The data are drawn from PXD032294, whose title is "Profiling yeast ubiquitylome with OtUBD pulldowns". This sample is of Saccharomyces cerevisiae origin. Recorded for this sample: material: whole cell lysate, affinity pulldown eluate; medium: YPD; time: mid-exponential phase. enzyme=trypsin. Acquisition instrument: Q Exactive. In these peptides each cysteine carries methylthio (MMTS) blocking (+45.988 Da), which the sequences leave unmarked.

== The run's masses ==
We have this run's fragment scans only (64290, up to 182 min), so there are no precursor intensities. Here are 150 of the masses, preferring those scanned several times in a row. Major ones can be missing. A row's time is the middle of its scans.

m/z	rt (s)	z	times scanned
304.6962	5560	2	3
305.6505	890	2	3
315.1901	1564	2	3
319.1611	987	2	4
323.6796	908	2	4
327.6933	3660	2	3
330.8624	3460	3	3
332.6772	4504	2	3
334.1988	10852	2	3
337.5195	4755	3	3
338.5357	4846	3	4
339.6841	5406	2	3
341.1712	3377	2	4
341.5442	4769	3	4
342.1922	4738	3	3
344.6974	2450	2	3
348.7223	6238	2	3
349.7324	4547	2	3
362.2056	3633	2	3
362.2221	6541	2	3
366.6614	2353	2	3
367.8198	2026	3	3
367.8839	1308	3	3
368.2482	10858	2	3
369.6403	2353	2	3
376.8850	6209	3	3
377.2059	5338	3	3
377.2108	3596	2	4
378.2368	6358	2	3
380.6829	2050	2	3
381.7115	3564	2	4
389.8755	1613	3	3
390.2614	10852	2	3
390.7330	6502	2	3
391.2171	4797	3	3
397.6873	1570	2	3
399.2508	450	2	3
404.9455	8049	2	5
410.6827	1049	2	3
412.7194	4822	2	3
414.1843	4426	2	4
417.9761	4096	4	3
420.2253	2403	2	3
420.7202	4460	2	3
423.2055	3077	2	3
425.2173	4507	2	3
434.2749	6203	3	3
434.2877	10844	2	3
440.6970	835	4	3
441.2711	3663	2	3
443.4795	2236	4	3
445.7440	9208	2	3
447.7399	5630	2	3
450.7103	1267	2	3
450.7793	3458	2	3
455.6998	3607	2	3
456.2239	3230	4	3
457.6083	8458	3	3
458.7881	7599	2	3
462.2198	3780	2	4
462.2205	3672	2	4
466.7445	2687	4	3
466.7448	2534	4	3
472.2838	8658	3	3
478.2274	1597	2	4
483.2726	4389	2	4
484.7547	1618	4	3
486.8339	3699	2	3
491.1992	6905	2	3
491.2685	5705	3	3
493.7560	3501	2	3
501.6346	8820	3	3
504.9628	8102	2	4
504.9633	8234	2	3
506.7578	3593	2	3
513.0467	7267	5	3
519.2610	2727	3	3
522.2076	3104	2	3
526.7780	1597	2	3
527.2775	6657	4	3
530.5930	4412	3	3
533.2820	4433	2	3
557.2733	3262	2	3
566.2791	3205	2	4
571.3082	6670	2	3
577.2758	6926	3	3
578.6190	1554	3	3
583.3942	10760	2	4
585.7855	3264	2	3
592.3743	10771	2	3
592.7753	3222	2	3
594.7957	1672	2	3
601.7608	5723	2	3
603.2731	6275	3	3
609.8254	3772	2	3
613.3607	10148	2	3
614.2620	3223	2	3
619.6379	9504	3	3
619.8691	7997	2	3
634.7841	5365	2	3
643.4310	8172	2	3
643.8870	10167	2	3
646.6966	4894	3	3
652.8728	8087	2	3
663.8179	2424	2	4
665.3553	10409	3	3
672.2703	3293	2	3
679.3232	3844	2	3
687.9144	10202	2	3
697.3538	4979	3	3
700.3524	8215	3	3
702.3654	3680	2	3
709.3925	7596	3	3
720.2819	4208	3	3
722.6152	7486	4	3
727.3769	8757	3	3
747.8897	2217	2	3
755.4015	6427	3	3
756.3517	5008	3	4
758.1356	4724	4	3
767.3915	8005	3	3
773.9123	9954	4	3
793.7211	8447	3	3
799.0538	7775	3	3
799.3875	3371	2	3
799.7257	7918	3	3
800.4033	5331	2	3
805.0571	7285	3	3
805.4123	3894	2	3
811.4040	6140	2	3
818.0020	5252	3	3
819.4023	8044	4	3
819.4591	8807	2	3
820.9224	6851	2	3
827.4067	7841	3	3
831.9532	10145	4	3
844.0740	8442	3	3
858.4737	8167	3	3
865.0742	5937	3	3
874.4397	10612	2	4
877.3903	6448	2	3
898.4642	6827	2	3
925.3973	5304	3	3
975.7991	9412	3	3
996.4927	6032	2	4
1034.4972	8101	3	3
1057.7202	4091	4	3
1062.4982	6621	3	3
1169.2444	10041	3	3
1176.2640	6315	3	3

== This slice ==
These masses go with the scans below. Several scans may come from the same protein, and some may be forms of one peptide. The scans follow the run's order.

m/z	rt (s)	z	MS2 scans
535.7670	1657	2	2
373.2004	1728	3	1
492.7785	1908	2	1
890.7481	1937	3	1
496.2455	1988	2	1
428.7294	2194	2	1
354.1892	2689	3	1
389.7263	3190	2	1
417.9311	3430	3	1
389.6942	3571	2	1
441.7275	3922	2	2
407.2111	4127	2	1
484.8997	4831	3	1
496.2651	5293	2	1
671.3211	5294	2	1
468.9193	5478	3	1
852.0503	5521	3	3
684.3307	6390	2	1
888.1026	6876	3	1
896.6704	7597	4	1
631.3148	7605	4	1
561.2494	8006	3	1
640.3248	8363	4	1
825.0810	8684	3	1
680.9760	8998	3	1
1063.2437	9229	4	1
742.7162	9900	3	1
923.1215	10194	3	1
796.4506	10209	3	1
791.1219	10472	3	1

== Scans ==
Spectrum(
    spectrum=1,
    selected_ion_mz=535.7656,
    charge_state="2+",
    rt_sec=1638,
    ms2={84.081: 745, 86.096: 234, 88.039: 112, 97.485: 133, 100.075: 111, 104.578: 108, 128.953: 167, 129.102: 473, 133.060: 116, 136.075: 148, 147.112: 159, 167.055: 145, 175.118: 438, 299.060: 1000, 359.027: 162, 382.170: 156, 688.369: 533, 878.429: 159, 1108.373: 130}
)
Proposed peptide: no peptide assigned

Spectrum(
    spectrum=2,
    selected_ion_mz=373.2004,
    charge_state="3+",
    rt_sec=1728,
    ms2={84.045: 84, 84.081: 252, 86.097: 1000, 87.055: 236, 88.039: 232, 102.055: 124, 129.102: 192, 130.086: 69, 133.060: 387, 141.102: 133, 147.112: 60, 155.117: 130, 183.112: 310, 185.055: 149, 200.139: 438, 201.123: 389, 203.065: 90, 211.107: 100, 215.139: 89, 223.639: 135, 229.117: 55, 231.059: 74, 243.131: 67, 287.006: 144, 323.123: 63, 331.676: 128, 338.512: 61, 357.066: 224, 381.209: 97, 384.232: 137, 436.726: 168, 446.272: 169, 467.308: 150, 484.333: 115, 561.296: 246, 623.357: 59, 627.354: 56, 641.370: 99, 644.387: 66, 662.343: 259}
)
Proposed peptide: NIEVTDGNKK
Estimated probability: 99%
Not ruled out: nothing close
Source protein: E3 ubiquitin-protein ligase RSP5 (RSP5, P39940)
Fragment annotation: immonium E-H2O at 84.045, immonium K-NH3 at 84.081, immonium L/I at 86.097, a1 at 87.055, immonium D at 88.039, immonium E at 102.055, y1-H2O at 129.102, y1-NH3 at 130.086, y1 at 147.112, int. VT-H2O at 183.112, a2 at 200.139, int. VT at 201.123, b2-NH3 at 211.107, int. IE-CO at 215.139, y4++ at 223.639, int. EV at 229.117, int. IE at 243.131, y6++ at 331.676, y7++ at 381.209, y8-H2O++ at 436.726, y4 at 446.272, y5 at 561.296, y6 at 662.343

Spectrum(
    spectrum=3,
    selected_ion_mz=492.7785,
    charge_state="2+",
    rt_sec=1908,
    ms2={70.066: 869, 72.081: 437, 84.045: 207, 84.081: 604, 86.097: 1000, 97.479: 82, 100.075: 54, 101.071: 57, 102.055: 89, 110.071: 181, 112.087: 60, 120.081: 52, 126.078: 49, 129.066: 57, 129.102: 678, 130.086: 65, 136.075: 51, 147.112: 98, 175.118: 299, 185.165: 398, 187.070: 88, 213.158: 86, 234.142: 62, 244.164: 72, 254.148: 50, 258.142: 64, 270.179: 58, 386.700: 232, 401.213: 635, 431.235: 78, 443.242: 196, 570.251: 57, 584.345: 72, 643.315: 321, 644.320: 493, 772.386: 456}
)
Proposed peptide: VLGAKDPER
Estimated probability: 98%
Not ruled out: nothing close
Source protein: tRNA (guanine(10)-N(2))-methyltransferase (TRM11, Q12463)
Fragment annotation: immonium P at 70.066, immonium V at 72.081, immonium E-H2O at 84.045, immonium K-NH3 at 84.081, immonium L/I at 86.097, int. GA-CO at 101.071, immonium E at 102.055, immonium R-NH3 at 112.087, int. GA at 129.066, y1 at 175.118, a2 at 185.165, b2 at 213.158, b3 at 270.179, y7++ at 386.700, y3 at 401.213, y8++ at 443.242, b6 at 584.345, y7 at 772.386

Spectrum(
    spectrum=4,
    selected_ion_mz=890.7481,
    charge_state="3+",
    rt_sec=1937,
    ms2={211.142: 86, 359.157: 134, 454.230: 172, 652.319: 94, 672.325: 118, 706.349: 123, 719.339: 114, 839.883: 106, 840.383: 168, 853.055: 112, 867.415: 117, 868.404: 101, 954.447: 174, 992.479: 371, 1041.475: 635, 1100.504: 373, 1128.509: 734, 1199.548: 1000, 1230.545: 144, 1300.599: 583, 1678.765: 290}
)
Proposed peptide: LPSSSPHSQAPSGHTASSSTNTSSTTR
Estimated probability: 90%
Not ruled out: nothing close
Source protein: E3 ubiquitin-protein ligase RSP5 (RSP5, P39940)
Fragment annotation: b2 at 211.142, int. PSSS at 359.157, b5-H2O at 454.230, y6 at 652.319, b7 at 706.349, y14++ at 719.339, y17++ at 839.883, y17++ M+1 at 840.383, y26+++ at 853.055, y8 at 867.415, y9 at 954.447, b10 at 992.479, y10 at 1041.475, y11 at 1128.509, y12 at 1199.548, y25++ at 1230.545, y13 at 1300.599, y17 at 1678.765

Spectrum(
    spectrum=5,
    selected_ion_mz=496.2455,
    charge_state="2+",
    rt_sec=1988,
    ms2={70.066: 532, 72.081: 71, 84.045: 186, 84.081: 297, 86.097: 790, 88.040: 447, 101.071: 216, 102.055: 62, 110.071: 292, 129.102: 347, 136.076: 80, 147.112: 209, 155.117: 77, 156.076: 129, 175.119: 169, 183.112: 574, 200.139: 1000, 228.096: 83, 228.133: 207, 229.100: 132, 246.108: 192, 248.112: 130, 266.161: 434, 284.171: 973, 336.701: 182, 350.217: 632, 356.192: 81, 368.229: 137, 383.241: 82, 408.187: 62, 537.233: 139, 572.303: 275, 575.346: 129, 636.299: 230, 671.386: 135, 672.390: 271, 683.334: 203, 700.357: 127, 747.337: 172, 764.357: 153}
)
Proposed peptide: NLQVENM[+15.9949]K
Estimated probability: 99%
Not ruled out: nothing close
Source protein: Proteasome subunit beta type-7 (PRE4, P30657)
Fragment annotation: immonium V at 72.081, immonium E-H2O at 84.045, immonium K-NH3 at 84.081, immonium L/I at 86.097, immonium Q at 101.071, immonium E at 102.055, y1-H2O at 129.102, y1 at 147.112, a2 at 200.139, b2 at 228.133, b3 at 356.192, y3 at 408.187, y4 at 537.233, y5-CH4SO at 572.303, y5 at 636.299, y6-CH4SO at 700.357, y6-NH3 at 747.337, y6 at 764.357

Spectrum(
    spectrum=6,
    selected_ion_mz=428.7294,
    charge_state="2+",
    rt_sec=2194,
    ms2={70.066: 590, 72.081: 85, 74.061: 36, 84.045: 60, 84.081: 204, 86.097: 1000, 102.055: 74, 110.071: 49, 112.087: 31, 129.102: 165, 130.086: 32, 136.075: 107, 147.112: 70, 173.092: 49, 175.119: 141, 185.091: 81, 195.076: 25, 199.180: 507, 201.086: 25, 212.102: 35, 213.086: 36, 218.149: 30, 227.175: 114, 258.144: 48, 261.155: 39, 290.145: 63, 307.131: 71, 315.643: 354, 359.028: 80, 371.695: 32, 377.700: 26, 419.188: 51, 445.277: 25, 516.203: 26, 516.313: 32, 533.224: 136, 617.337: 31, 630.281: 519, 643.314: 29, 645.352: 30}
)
Proposed peptide: ILPNEDR
Estimated probability: 99%
Not ruled out: nothing close
Source protein: ATP-dependent RNA helicase HAS1 (HAS1, Q03532)
Fragment annotation: immonium P at 70.066, immonium E-H2O at 84.045, immonium L/I at 86.097, immonium E at 102.055, immonium R-NH3 at 112.087, y1 at 175.119, a2 at 199.180, int. PN at 212.102, b2 at 227.175, y2 at 290.145, y5-NH3++ at 307.131, y5++ at 315.643, y3 at 419.188, y4-NH3 at 516.203, y4 at 533.224, y5 at 630.281

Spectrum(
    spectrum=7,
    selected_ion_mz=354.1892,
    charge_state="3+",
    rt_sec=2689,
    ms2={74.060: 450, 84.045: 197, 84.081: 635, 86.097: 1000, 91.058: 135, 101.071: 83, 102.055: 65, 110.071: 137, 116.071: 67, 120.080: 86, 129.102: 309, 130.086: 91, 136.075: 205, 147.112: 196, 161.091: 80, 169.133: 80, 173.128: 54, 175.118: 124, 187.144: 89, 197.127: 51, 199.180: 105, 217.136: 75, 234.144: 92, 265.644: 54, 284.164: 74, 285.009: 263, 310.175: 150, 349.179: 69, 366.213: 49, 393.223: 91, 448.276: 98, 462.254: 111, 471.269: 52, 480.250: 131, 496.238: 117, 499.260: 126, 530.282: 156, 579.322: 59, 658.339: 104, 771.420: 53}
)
Proposed peptide: TSTLQHFAR
Estimated probability: 99%
Not ruled out: nothing close
Source protein: ATP-dependent RNA helicase DBP7 (DBP7, P36120)
Fragment annotation: a1 at 74.060, immonium Q-NH3 at 84.045, immonium L/I at 86.097, immonium Q at 101.071, immonium H at 110.071, immonium F at 120.080, a2 at 161.091, y1 at 175.118, y4++ at 265.644, y3 at 393.223, y8++ at 480.250, y4 at 530.282, y5 at 658.339, y6 at 771.420

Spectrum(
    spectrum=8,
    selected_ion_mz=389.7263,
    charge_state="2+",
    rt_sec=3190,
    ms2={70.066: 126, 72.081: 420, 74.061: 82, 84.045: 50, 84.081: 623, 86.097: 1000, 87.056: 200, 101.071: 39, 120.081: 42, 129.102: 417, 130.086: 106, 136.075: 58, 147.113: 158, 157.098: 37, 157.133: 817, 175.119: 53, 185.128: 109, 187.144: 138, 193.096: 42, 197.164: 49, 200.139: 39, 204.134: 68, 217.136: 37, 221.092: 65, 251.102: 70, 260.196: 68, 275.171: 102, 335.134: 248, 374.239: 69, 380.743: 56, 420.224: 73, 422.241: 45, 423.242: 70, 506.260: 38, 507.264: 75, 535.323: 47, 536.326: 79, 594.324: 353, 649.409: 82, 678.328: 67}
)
Proposed peptide: AIGYNIK
Estimated probability: 95%
Not ruled out: nothing close
Source protein: Eukaryotic peptide chain release factor GTP-binding subunit (SUP35, P05453)
Fragment annotation: immonium K-NH3 at 84.081, immonium L/I at 86.097, immonium N at 87.056, y1-H2O at 129.102, y1-NH3 at 130.086, immonium Y at 136.075, y1 at 147.113, a2 at 157.133, b2 at 185.128, int. GY-CO at 193.096, int. GY at 221.092, y2 at 260.196, int. GYN at 335.134, y3 at 374.239, y5 at 594.324

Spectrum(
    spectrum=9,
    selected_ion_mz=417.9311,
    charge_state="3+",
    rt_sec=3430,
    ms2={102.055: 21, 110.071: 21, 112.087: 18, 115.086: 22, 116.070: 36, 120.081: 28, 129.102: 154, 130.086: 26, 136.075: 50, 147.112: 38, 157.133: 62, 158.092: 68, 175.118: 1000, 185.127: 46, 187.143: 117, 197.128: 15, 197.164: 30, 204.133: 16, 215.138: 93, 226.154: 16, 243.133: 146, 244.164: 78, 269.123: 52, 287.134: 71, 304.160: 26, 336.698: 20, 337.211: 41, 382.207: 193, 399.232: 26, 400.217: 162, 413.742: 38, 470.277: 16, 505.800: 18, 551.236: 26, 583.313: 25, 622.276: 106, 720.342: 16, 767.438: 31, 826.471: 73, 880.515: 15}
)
Proposed peptide: KIALPTRVEPK
Estimated probability: 90%
Not ruled out: nothing close
Source protein: Vacuolar transporter chaperone complex subunit 1 (VTC1, P40046)
Fragment annotation: immonium E at 102.055, immonium R-NH3 at 112.087, y1-H2O at 129.102, y1-NH3 at 130.086, y1 at 147.112, y2-H2O at 226.154, y2 at 244.164, y7++ at 413.742, y8++ at 470.277, y9++ at 505.800, y7 at 826.471

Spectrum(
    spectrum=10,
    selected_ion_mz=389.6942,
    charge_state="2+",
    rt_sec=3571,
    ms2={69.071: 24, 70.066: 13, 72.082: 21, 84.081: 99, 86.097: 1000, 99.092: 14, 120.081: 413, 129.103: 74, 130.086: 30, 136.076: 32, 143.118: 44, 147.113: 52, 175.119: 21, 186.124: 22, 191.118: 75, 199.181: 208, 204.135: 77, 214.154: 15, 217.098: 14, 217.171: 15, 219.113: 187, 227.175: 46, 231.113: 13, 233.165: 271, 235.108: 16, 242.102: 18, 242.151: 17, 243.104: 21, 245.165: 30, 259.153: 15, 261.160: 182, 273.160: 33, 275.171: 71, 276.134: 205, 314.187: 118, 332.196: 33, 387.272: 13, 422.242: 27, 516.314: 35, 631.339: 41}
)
Proposed peptide: none found

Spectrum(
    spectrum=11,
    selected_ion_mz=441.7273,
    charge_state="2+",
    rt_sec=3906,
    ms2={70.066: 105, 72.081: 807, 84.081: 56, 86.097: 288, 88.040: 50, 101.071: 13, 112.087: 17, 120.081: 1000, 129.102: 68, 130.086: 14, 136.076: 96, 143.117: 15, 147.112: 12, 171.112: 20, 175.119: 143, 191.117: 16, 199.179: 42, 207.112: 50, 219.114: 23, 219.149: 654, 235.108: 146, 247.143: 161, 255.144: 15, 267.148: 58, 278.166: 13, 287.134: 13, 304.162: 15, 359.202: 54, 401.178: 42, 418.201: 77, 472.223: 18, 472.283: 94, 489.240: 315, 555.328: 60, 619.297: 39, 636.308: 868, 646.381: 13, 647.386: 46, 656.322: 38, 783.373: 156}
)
Proposed peptide: VFFANER
Estimated probability: 99%
Not ruled out: nothing close
Source protein: Vacuolar transporter chaperone complex subunit 1 (VTC1, P40046)
Fragment annotation: immonium V at 72.081, immonium R-NH3 at 112.087, immonium F at 120.081, y1 at 175.119, int. FA-CO at 191.117, int. FA at 219.114, a2 at 219.149, b2 at 247.143, y2-NH3 at 287.134, y2 at 304.162, y3-NH3 at 401.178, y3 at 418.201, y4 at 489.240, y5 at 636.308, y6 at 783.373

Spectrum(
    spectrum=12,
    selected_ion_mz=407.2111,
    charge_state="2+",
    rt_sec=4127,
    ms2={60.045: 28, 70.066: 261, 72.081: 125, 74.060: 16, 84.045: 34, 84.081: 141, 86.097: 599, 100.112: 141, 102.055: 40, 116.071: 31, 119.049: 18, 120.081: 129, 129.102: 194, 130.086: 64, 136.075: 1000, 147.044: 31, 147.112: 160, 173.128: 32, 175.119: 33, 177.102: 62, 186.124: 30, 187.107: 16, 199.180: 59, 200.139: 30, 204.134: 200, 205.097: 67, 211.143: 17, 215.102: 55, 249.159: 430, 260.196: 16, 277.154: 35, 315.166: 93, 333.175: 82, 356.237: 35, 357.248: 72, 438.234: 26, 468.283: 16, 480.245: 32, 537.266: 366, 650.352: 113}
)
Proposed peptide: YLGFEGK
Estimated probability: 99%
Not ruled out: nothing close
Source protein: tRNA (guanine(10)-N(2))-methyltransferase (TRM11, Q12463)
Fragment annotation: immonium E-H2O at 84.045, immonium K-NH3 at 84.081, immonium L/I at 86.097, immonium E at 102.055, immonium F at 120.081, y1-H2O at 129.102, y1-NH3 at 130.086, immonium Y at 136.075, y1 at 147.112, int. GF-CO at 177.102, y2-H2O at 186.124, y2-NH3 at 187.107, y2 at 204.134, int. GF at 205.097, a2 at 249.159, b2 at 277.154, y3-H2O at 315.166, y3 at 333.175, y4 at 480.245, y5 at 537.266, y6 at 650.352

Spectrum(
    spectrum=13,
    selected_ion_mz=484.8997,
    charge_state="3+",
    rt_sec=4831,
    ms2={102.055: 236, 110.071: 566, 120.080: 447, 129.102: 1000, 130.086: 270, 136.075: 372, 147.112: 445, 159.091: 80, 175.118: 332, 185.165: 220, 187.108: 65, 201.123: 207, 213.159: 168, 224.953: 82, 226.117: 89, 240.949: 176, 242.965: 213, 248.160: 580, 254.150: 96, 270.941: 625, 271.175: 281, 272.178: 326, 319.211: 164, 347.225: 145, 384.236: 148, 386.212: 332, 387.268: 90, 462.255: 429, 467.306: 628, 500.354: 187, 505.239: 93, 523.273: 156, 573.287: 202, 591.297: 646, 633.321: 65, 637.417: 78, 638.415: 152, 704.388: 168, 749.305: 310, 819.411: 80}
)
Proposed peptide: NKFDEDLEDVTK
Estimated probability: 99%
Not ruled out: nothing close
Source protein: Pheromone-processing carboxypeptidase KEX1 (KEX1, P09620)
Fragment annotation: immonium E at 102.055, immonium F at 120.080, y1-H2O at 129.102, y1-NH3 at 130.086, y1 at 147.112, b2-NH3 at 226.117, y2 at 248.160, y3 at 347.225, y4 at 462.255, b4 at 505.239, y5-H2O at 573.287, y5 at 591.297, y6 at 704.388, b6 at 749.305, y7 at 819.411

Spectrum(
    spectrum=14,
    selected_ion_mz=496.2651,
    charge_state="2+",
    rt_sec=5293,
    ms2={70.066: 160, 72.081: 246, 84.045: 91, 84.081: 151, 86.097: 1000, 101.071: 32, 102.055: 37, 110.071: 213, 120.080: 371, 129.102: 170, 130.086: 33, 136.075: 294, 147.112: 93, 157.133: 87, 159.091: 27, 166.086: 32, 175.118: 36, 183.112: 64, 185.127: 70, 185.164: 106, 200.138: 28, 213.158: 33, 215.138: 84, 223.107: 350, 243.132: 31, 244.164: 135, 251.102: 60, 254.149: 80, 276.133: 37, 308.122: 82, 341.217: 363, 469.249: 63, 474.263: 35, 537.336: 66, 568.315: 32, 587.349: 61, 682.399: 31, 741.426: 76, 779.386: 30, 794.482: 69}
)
Proposed peptide: SYGFPVPPK
Estimated probability: 99%
Not ruled out: nothing close
Source protein: ATP-dependent RNA helicase HAS1 (HAS1, Q03532)
Fragment annotation: immonium P at 70.066, immonium V at 72.081, immonium K-NH3 at 84.081, immonium F at 120.080, y1-H2O at 129.102, y1-NH3 at 130.086, immonium Y at 136.075, y1 at 147.112, a2 at 223.107, y2 at 244.164, b2 at 251.102, b3 at 308.122, y3 at 341.217, y5 at 537.336, y7 at 741.426

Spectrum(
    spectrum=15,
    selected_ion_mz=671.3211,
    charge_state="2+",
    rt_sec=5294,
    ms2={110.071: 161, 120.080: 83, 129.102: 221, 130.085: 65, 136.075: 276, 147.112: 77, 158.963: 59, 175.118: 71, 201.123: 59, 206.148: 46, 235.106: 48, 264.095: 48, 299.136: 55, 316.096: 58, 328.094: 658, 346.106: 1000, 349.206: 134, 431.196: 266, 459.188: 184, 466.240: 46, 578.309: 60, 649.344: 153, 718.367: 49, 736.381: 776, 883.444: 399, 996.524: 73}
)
Proposed peptide: [-17.0265]-QSM[+15.9949]LFSATQTTK
Estimated probability: 99%
Not ruled out: nothing close
Source protein: ATP-dependent RNA helicase HAS1 (HAS1, Q03532)
Fragment annotation: immonium F at 120.080, y1-H2O at 129.102, y1-NH3 at 130.085, y1 at 147.112, int. FS at 235.106, b3-H2O at 328.094, b3 at 346.106, y3 at 349.206, b4 at 459.188, y5 at 578.309, y6 at 649.344, y7-H2O at 718.367, y7 at 736.381, y8 at 883.444, y9 at 996.524

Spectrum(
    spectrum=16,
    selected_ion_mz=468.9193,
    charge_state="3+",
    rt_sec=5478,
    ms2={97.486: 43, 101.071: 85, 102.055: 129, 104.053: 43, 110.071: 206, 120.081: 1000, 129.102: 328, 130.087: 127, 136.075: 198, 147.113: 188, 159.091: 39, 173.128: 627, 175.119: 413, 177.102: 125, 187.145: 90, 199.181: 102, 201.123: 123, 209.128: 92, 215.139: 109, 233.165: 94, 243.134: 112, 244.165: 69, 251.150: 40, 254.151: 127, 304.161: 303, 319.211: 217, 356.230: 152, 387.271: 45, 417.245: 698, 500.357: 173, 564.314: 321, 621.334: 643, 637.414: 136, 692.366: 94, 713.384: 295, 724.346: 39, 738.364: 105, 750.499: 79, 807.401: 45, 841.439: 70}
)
Proposed peptide: K[+114.0429]LLEDAGFIER
Estimated probability: 80%
Not ruled out: nothing close
Source protein: SEC14 cytosolic factor (SEC14, P24280), if the peptide is right
Fragment annotation: immonium E at 102.055, immonium F at 120.081, y1 at 175.119, y3++ at 209.128, int. LE-CO at 215.139, int. LE at 243.134, y2 at 304.161, b2 at 356.230, y3 at 417.245, y4 at 564.314, y5 at 621.334, y6 at 692.366, b5 at 713.384, y7 at 807.401, b7 at 841.439

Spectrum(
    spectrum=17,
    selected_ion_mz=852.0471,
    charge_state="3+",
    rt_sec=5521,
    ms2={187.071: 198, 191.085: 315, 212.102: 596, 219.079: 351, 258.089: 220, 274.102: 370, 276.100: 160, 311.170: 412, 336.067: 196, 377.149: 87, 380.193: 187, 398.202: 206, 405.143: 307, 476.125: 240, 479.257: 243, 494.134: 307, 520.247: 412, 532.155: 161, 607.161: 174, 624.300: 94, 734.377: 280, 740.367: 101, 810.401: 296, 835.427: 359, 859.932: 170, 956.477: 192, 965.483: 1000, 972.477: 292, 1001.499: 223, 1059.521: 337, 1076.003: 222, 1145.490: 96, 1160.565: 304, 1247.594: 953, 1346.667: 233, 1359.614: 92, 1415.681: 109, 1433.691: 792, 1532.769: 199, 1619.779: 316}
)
Proposed peptide: MSGECAPNVSVSVSTSHTTISGGGSR
Estimated probability: 99%
Not ruled out: nothing close
Source protein: Keratin, type II cytoskeletal 1 (KRT1, P04264, Homo sapiens) (or a close relative), a common contaminant
Fragment annotation: int. GE at 187.071, a2 at 191.085, int. PN at 212.102, b2 at 219.079, b3-H2O at 258.089, int. SGE at 274.102, b3 at 276.100, int. PNV at 311.170, int. GEC at 336.067, a4 at 377.149, int. PNVS at 398.202, b4 at 405.143, y6 at 520.247, b6-H2O at 607.161, y13++ at 624.300, y8 at 734.377, y17++ at 810.401, y9 at 835.427, y18++ at 859.932, y20-H2O++ at 956.477, y20++ at 965.483, y10 at 972.477, y11 at 1059.521, y12 at 1160.565, y13 at 1247.594, y14 at 1346.667, y15-H2O at 1415.681, y15 at 1433.691, y16 at 1532.769, y17 at 1619.779

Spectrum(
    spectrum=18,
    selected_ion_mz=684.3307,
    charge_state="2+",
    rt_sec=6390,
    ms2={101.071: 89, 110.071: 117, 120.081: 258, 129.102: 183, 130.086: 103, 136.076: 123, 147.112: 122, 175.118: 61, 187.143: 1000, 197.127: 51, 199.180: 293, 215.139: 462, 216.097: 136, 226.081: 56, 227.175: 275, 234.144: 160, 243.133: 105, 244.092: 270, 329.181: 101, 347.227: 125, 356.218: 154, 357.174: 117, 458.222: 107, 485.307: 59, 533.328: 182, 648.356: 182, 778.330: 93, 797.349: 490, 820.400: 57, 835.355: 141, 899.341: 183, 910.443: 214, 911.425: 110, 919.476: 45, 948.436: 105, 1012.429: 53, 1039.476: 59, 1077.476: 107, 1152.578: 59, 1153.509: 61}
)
Proposed peptide: ILEIGFEDEM[+15.9949]R
Estimated probability: 90%
Not ruled out: nothing close
Source protein: ATP-dependent RNA helicase HAS1 (HAS1, Q03532)
Fragment annotation: immonium F at 120.081, y1 at 175.118, a2 at 199.180, b2 at 227.175, b3 at 356.218, y6-CH4SO at 778.330, y7-CH4SO at 835.355, y7 at 899.341, y8-CH4SO at 948.436, y8 at 1012.429, y9-CH4SO at 1077.476

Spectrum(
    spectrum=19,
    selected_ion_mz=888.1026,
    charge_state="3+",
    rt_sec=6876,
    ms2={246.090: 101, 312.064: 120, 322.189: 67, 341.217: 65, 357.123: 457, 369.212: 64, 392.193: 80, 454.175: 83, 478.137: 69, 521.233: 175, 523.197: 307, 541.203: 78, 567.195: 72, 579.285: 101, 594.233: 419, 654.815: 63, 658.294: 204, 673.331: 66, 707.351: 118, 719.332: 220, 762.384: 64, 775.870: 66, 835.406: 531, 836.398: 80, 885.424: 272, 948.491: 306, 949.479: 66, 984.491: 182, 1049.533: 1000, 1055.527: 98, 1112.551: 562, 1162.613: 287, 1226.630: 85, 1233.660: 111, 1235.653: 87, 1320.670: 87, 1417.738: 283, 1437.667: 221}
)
Proposed peptide: TDKDGRPVYFEELGAVNLHEMNK
Estimated probability: 90%
Not ruled out: nothing close
Source protein: SEC14 cytosolic factor (SEC14, P24280)
Fragment annotation: int. LGAV at 341.217, y3 at 392.193, y4 at 521.233, b11++ at 654.815, y5 at 658.294, b6 at 673.331, b12++ at 719.332, b13++ at 775.870, y7 at 885.424, y8 at 984.491, y9 at 1055.527, y10 at 1112.551, b12 at 1437.667

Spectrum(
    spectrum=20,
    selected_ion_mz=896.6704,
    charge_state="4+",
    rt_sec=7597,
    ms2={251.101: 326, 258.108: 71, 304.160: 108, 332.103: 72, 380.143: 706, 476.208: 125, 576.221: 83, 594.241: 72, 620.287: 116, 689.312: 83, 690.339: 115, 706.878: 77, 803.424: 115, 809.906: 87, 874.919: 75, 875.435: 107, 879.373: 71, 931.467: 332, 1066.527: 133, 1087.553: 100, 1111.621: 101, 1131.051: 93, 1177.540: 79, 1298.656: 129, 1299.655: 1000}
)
Proposed peptide: no confident match

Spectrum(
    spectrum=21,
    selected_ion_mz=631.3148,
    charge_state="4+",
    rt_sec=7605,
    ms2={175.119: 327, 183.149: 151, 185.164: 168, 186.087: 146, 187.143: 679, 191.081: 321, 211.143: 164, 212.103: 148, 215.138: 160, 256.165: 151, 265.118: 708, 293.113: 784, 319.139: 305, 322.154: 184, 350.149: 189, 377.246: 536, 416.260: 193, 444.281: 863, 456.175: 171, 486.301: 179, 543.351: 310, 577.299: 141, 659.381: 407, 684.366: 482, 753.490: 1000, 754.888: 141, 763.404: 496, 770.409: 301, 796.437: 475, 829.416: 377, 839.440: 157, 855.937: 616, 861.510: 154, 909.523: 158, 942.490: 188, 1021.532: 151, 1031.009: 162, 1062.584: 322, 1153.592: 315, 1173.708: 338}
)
Proposed peptide: GIYEYWGQGTTLDELHKDIQR
Estimated probability: 90%
Not ruled out: nothing close
Source protein: tRNA (guanine(10)-N(2))-methyltransferase (TRM11, Q12463)
Fragment annotation: y1 at 175.119, y3 at 416.260, int. YEY at 456.175, y9++ at 577.299, y5 at 659.381, y11++ at 684.366, y13-NH3++ at 754.888, y13++ at 763.404, y6 at 796.437, y15++ at 855.937, y7 at 909.523, y8-NH3 at 1021.532, y9 at 1153.592

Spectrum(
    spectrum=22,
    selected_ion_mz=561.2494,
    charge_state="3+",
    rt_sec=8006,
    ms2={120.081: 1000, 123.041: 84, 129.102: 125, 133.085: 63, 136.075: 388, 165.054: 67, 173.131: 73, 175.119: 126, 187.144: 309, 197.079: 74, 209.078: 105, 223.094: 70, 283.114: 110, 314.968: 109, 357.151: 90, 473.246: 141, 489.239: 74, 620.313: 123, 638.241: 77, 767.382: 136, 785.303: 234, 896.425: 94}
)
Proposed peptide: RTNTFFEFCNAER selected as M+1
Estimated probability: 99%
Not ruled out: nothing close
Source protein: ATP-dependent RNA helicase HAS1 (HAS1, Q03532)
Fragment annotation: immonium F at 120.081, y1 at 175.119, b4 at 473.246, y4 at 489.239, b5 at 620.313, y5 at 638.241, b6 at 767.382, y6 at 785.303, b7 at 896.425

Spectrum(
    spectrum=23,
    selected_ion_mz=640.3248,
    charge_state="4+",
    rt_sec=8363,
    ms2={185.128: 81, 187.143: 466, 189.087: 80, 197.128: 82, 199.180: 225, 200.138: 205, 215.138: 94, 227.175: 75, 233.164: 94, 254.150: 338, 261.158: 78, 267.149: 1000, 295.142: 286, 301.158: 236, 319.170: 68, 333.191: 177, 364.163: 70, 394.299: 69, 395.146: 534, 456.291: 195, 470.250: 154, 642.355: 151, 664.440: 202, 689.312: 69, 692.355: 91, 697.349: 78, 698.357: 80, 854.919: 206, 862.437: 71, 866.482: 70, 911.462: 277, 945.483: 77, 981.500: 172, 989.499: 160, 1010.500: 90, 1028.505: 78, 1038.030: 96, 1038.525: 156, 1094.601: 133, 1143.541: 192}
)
Proposed peptide: FFSTPGVIDSLHLDSDKIDHWK selected as M+1
Estimated probability: 99%
Not ruled out: nothing close
Source protein: Pheromone-processing carboxypeptidase KEX1 (KEX1, P09620)
Fragment annotation: int. ST at 189.087, int. PGV at 254.150, a2 at 267.149, b2 at 295.142, y2 at 333.191, b3-H2O at 364.163, y3 at 470.250, y18+++ at 692.355, y11++ at 697.349, y5 at 698.357, y14++ at 854.919, y15++ at 911.462, y17++ at 989.499, y8-H2O at 1010.500, y8 at 1028.505, y18++ at 1038.030, y18++ M+1 at 1038.525, y9 at 1143.541

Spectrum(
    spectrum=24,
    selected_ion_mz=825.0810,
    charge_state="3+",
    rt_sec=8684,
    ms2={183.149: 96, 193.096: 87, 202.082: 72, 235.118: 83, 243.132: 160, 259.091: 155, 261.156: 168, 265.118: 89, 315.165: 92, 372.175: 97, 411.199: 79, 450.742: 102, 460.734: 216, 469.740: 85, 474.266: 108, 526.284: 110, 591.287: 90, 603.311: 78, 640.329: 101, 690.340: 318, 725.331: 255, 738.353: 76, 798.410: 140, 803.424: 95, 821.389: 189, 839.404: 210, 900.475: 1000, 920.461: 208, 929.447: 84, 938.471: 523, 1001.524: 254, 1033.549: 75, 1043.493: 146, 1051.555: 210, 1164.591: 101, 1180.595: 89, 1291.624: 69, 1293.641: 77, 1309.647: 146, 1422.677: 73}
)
Proposed peptide: HPQEVFTVIEEYTPISENVGGK
Estimated probability: 99%
Not ruled out: nothing close
Source protein: tRNA (guanine(10)-N(2))-methyltransferase (TRM11, Q12463)
Fragment annotation: b2 at 235.118, int. IE at 243.132, int. EE at 259.091, y3 at 261.156, int. YT at 265.118, int. IEE at 372.175, b7-H2O++ at 411.199, y9++ at 450.742, b8-H2O++ at 460.734, b8++ at 469.740, y5 at 474.266, b9++ at 526.284, b5 at 591.287, y6 at 603.311, int. PISENV at 640.329, y7 at 690.340, b6 at 738.353, y8 at 803.424, b7-H2O at 821.389, b7 at 839.404, y9 at 900.475, b8-H2O at 920.461, b8 at 938.471, y10 at 1001.524, b9-H2O at 1033.549, b9 at 1051.555, y11 at 1164.591, b10 at 1180.595, b11-H2O at 1291.624, b11 at 1309.647, y13 at 1422.677

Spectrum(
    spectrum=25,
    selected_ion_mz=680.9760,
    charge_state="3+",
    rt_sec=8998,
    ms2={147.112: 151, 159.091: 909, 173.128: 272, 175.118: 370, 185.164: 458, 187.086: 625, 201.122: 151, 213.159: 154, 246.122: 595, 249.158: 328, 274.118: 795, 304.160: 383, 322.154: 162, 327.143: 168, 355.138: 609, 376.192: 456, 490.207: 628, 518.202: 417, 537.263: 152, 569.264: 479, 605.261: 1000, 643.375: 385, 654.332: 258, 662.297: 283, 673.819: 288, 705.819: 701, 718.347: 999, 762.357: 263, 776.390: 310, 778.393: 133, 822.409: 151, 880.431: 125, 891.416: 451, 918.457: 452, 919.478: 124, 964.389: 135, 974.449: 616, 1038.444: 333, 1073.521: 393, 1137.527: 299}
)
Proposed peptide: [-17.0265]-QGWYLSWVM[+15.9949]DTNKEER
Estimated probability: 99%
Not ruled out: nothing close
Source protein: Eukaryotic peptide chain release factor GTP-binding subunit (SUP35, P05453)
Fragment annotation: immonium W at 159.091, y1 at 175.118, y2 at 304.160, a3 at 327.143, b3 at 355.138, a4 at 490.207, b4 at 518.202, y9-CH4SO++ at 537.263, y9++ at 569.264, y10++ at 662.297, y11-CH4SO++ at 673.819, y11++ at 705.819, y12++ at 762.357, y6 at 776.390, y7 at 891.416, y8-CH4SO at 974.449, y8 at 1038.444, y9-CH4SO at 1073.521, y9 at 1137.527

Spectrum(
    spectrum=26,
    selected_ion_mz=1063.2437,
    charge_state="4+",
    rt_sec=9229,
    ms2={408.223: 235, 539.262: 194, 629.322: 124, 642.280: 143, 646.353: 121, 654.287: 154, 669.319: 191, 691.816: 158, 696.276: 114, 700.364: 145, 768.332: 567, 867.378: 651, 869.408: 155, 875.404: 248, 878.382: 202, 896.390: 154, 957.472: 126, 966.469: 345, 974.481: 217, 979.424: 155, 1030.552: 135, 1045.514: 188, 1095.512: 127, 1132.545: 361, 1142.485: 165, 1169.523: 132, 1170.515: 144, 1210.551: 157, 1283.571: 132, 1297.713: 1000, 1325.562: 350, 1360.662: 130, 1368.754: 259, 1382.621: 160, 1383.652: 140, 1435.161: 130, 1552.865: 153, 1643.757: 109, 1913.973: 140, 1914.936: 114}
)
Proposed peptide: ISESTHNTNNANVTSADALIKEQEEEVDDEVVNDMFGGK
Estimated probability: 90%
Not ruled out: nothing close
Source protein: Eukaryotic peptide chain release factor GTP-binding subunit (SUP35, P05453)
Fragment annotation: y4 at 408.223, y5 at 539.262, b12++ at 642.280, y6 at 654.287, b13++ at 691.816, y7 at 768.332, y9 at 966.469, y10 at 1095.512, b11 at 1169.523, y11 at 1210.551, b12 at 1283.571, y12 at 1325.562, b13 at 1382.621

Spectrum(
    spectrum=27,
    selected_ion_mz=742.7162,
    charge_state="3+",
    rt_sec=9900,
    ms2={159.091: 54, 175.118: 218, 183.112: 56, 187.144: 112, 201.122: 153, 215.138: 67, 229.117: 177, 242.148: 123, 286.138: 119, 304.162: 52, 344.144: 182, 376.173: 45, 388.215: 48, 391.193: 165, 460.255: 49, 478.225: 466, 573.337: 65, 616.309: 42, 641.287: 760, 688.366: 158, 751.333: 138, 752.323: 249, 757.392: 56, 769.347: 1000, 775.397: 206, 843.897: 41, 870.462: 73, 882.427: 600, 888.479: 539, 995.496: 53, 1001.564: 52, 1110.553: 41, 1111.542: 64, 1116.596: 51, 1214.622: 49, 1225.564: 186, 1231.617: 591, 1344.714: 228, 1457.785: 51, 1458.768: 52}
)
Proposed peptide: KPYALDSLLDDLLQYSSER
Estimated probability: 99%
Not ruled out: nothing close
Source protein: tRNA (guanine(10)-N(2))-methyltransferase (TRM11, Q12463)
Fragment annotation: y1 at 175.118, int. SL-H2O at 183.112, int. SL at 201.122, int. LD at 229.117, int. LQ at 242.148, y2 at 304.162, int. LDD at 344.144, y6-H2O++ at 376.173, y3 at 391.193, b4 at 460.255, y4 at 478.225, b5 at 573.337, b11++ at 616.309, y5 at 641.287, b6 at 688.366, y6-H2O at 751.333, y6-NH3 at 752.323, b7-H2O at 757.392, y6 at 769.347, b7 at 775.397, b8-H2O at 870.462, y7 at 882.427, b8 at 888.479, b9 at 1001.564, y9 at 1110.553, b10 at 1116.596, y10 at 1225.564, b11 at 1231.617, b12 at 1344.714, b13 at 1457.785

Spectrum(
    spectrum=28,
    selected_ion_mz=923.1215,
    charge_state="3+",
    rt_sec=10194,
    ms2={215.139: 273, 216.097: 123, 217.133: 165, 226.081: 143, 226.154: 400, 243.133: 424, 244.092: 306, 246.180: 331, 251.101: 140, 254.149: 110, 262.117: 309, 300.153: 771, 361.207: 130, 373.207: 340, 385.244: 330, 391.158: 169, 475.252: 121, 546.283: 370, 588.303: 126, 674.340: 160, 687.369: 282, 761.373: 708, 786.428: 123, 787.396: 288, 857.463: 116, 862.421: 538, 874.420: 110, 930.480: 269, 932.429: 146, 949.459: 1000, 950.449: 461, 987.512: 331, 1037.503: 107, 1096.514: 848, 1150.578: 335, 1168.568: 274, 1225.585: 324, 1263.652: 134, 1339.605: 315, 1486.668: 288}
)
Proposed peptide: IEGIFSGTLSYIFNEFSTSQANDVK
Estimated probability: 99%
Not ruled out: nothing close
Source protein: Homoserine dehydrogenase (HOM6, P31116)
Fragment annotation: a2 at 215.139, int. SQ at 216.097, int. NE-H2O at 226.081, b2 at 243.133, int. NE at 244.092, y2 at 246.180, int. SY at 251.101, int. FN at 262.117, b3 at 300.153, y3 at 361.207, int. FNE at 391.158, y4 at 475.252, y5 at 546.283, y6 at 674.340, y7 at 761.373, b8-H2O at 787.396, y8 at 862.421, y9-NH3 at 932.429, y9 at 949.459, b10-H2O at 987.512, y10 at 1096.514, b11-H2O at 1150.578, b11 at 1168.568, y11 at 1225.585, b12-H2O at 1263.652, y12 at 1339.605, y13 at 1486.668

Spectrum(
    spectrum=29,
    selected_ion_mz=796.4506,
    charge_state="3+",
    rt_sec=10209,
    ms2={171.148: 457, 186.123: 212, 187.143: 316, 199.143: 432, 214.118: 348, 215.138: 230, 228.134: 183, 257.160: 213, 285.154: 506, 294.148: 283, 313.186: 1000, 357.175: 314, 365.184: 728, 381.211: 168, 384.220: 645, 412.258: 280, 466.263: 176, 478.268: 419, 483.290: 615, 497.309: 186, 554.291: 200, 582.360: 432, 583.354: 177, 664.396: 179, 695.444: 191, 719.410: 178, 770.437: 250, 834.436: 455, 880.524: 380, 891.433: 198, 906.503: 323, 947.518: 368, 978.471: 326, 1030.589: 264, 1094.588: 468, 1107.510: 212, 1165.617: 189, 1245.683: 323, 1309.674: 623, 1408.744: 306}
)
Proposed peptide: VVNVAVIGAGVVGSAFLDQLLAM[+15.9949]K
Estimated probability: 99%
Not ruled out: nothing close
Source protein: Homoserine dehydrogenase (HOM6, P31116)
Fragment annotation: a2 at 171.148, int. VN-CO at 186.123, b2 at 199.143, int. VN at 214.118, int. AGV at 228.134, int. NVA at 285.154, y2 at 294.148, b3 at 313.186, int. LDQ at 357.175, y3 at 365.184, int. VNVA at 384.220, b4 at 412.258, b5-NH3 at 466.263, y4 at 478.268, b5 at 483.290, b6 at 582.360, b7 at 695.444, y6 at 719.410, y7-CH4SO at 770.437, y7 at 834.436, b10 at 880.524, y8 at 947.518, y9-CH4SO at 1030.589, y9 at 1094.588, y10 at 1165.617, y12-CH4SO at 1245.683, y12 at 1309.674, y13 at 1408.744

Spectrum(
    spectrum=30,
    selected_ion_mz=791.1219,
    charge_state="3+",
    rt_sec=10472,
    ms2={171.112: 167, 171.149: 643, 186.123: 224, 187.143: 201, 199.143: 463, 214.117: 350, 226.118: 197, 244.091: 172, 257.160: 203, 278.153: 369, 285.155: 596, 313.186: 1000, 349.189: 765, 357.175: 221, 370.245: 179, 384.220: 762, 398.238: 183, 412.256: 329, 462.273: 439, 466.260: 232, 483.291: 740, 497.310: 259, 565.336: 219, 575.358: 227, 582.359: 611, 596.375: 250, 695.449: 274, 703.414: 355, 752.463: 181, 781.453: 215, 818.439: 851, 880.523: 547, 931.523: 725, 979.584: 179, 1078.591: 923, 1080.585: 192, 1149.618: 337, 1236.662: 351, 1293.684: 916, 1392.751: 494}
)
Relative to scan 29, this peptide measures about 15.99 Da lighter. Shared peaks include that scan's b2, b3, b4, b5, b6, b7 and b10. Shifted by that mass: scan 29's y3 to 349.189, y4 to 462.273, y6 to 703.414, y7 to 818.439, y8 to 931.523.
Proposed peptide: VVNVAVIGAGVVGSAFLDQLLAMK
Estimated probability: 99%
Not ruled out: nothing close
Source protein: Homoserine dehydrogenase (HOM6, P31116)
Fragment annotation: int. VA at 171.112, a2 at 171.149, int. VN-CO at 186.123, b2 at 199.143, int. VN at 214.117, int. DQ at 244.091, y2 at 278.153, int. NVA at 285.155, b3 at 313.186, y3 at 349.189, int. LDQ at 357.175, int. VNVA at 384.220, b4 at 412.256, y4 at 462.273, b5 at 483.291, b6-NH3 at 565.336, y5 at 575.358, b6 at 582.359, b7 at 695.449, y6 at 703.414, b8 at 752.463, y7 at 818.439, b10 at 880.523, y8 at 931.523, b11 at 979.584, y9 at 1078.591, y10 at 1149.618, y11 at 1236.662, y12 at 1293.684, y13 at 1392.751

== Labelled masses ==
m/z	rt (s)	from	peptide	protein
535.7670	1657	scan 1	not assigned	-
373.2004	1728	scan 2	NIEVTDGNKK	RSP5
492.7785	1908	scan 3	VLGAKDPER	TRM11
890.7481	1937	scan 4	LPSSSPHSQAPSGHTASSSTNTSSTTR	RSP5
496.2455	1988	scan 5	NLQVENM[+15.9949]K	PRE4
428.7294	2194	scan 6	ILPNEDR	HAS1
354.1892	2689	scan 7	TSTLQHFAR	DBP7
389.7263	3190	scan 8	AIGYNIK	SUP35
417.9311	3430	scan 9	KIALPTRVEPK	VTC1
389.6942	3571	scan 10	not assigned	-
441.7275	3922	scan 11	VFFANER	VTC1
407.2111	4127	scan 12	YLGFEGK	TRM11
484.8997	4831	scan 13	NKFDEDLEDVTK	KEX1
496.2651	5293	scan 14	SYGFPVPPK	HAS1
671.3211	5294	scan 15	[-17.0265]-QSM[+15.9949]LFSATQTTK	HAS1
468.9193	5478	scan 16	K[+114.0429]LLEDAGFIER (uncertain)	SEC14, if the peptide is right
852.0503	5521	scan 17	MSGECAPNVSVSVSTSHTTISGGGSR	KRT1 of Homo sapiens (or a close relative), a contaminant
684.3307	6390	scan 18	ILEIGFEDEM[+15.9949]R	HAS1
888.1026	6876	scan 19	TDKDGRPVYFEELGAVNLHEMNK	SEC14
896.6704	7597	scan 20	not assigned	-
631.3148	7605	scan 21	GIYEYWGQGTTLDELHKDIQR	TRM11
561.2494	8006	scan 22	RTNTFFEFCNAER selected as M+1	HAS1
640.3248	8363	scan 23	FFSTPGVIDSLHLDSDKIDHWK selected as M+1	KEX1
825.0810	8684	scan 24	HPQEVFTVIEEYTPISENVGGK	TRM11
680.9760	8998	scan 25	[-17.0265]-QGWYLSWVM[+15.9949]DTNKEER	SUP35
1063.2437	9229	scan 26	ISESTHNTNNANVTSADALIKEQEEEVDDEVVNDMFGGK	SUP35
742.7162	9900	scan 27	KPYALDSLLDDLLQYSSER	TRM11
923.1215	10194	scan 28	IEGIFSGTLSYIFNEFSTSQANDVK	HOM6
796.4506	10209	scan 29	VVNVAVIGAGVVGSAFLDQLLAM[+15.9949]K	HOM6
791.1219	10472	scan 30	VVNVAVIGAGVVGSAFLDQLLAMK	HOM6

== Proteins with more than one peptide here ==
- Scans 2 and 4: 2 peptides of E3 ubiquitin-protein ligase RSP5 (RSP5, P39940). These scans cover residues 138-164 and 632-641 of its 809 residues.
- Scans 3, 12, 21, 24 and 27: 5 peptides of tRNA (guanine(10)-N(2))-methyltransferase (TRM11, Q12463). These scans cover residues 65-85, 126-132, 137-158, 302-310 and 335-353 of its 433 residues.
- Scans 6, 14, 15, 18 and 22: 5 peptides of ATP-dependent RNA helicase HAS1 (HAS1, Q03532). These scans cover residues 201-211, 216-234, 328-340 and 476-484 of its 505 residues.
- Scans 8, 25 and 26: 3 peptides of Eukaryotic peptide chain release factor GTP-binding subunit (SUP35, P05453). These scans cover residues 220-258, 305-320 and 433-439 of its 685 residues.
- Scans 9 and 11: 2 peptides of Vacuolar transporter chaperone complex subunit 1 (VTC1, P40046). These scans cover residues 14-31 of its 129 residues.
- Scans 13 and 23: 2 peptides of Pheromone-processing carboxypeptidase KEX1 (KEX1, P09620). These scans cover residues 160-171 and 344-365 of its 729 residues.
- Scans 28, 29 and 30: 2 peptides of Homoserine dehydrogenase (HOM6, P31116). These scans cover residues 5-28 and 169-193 of its 359 residues.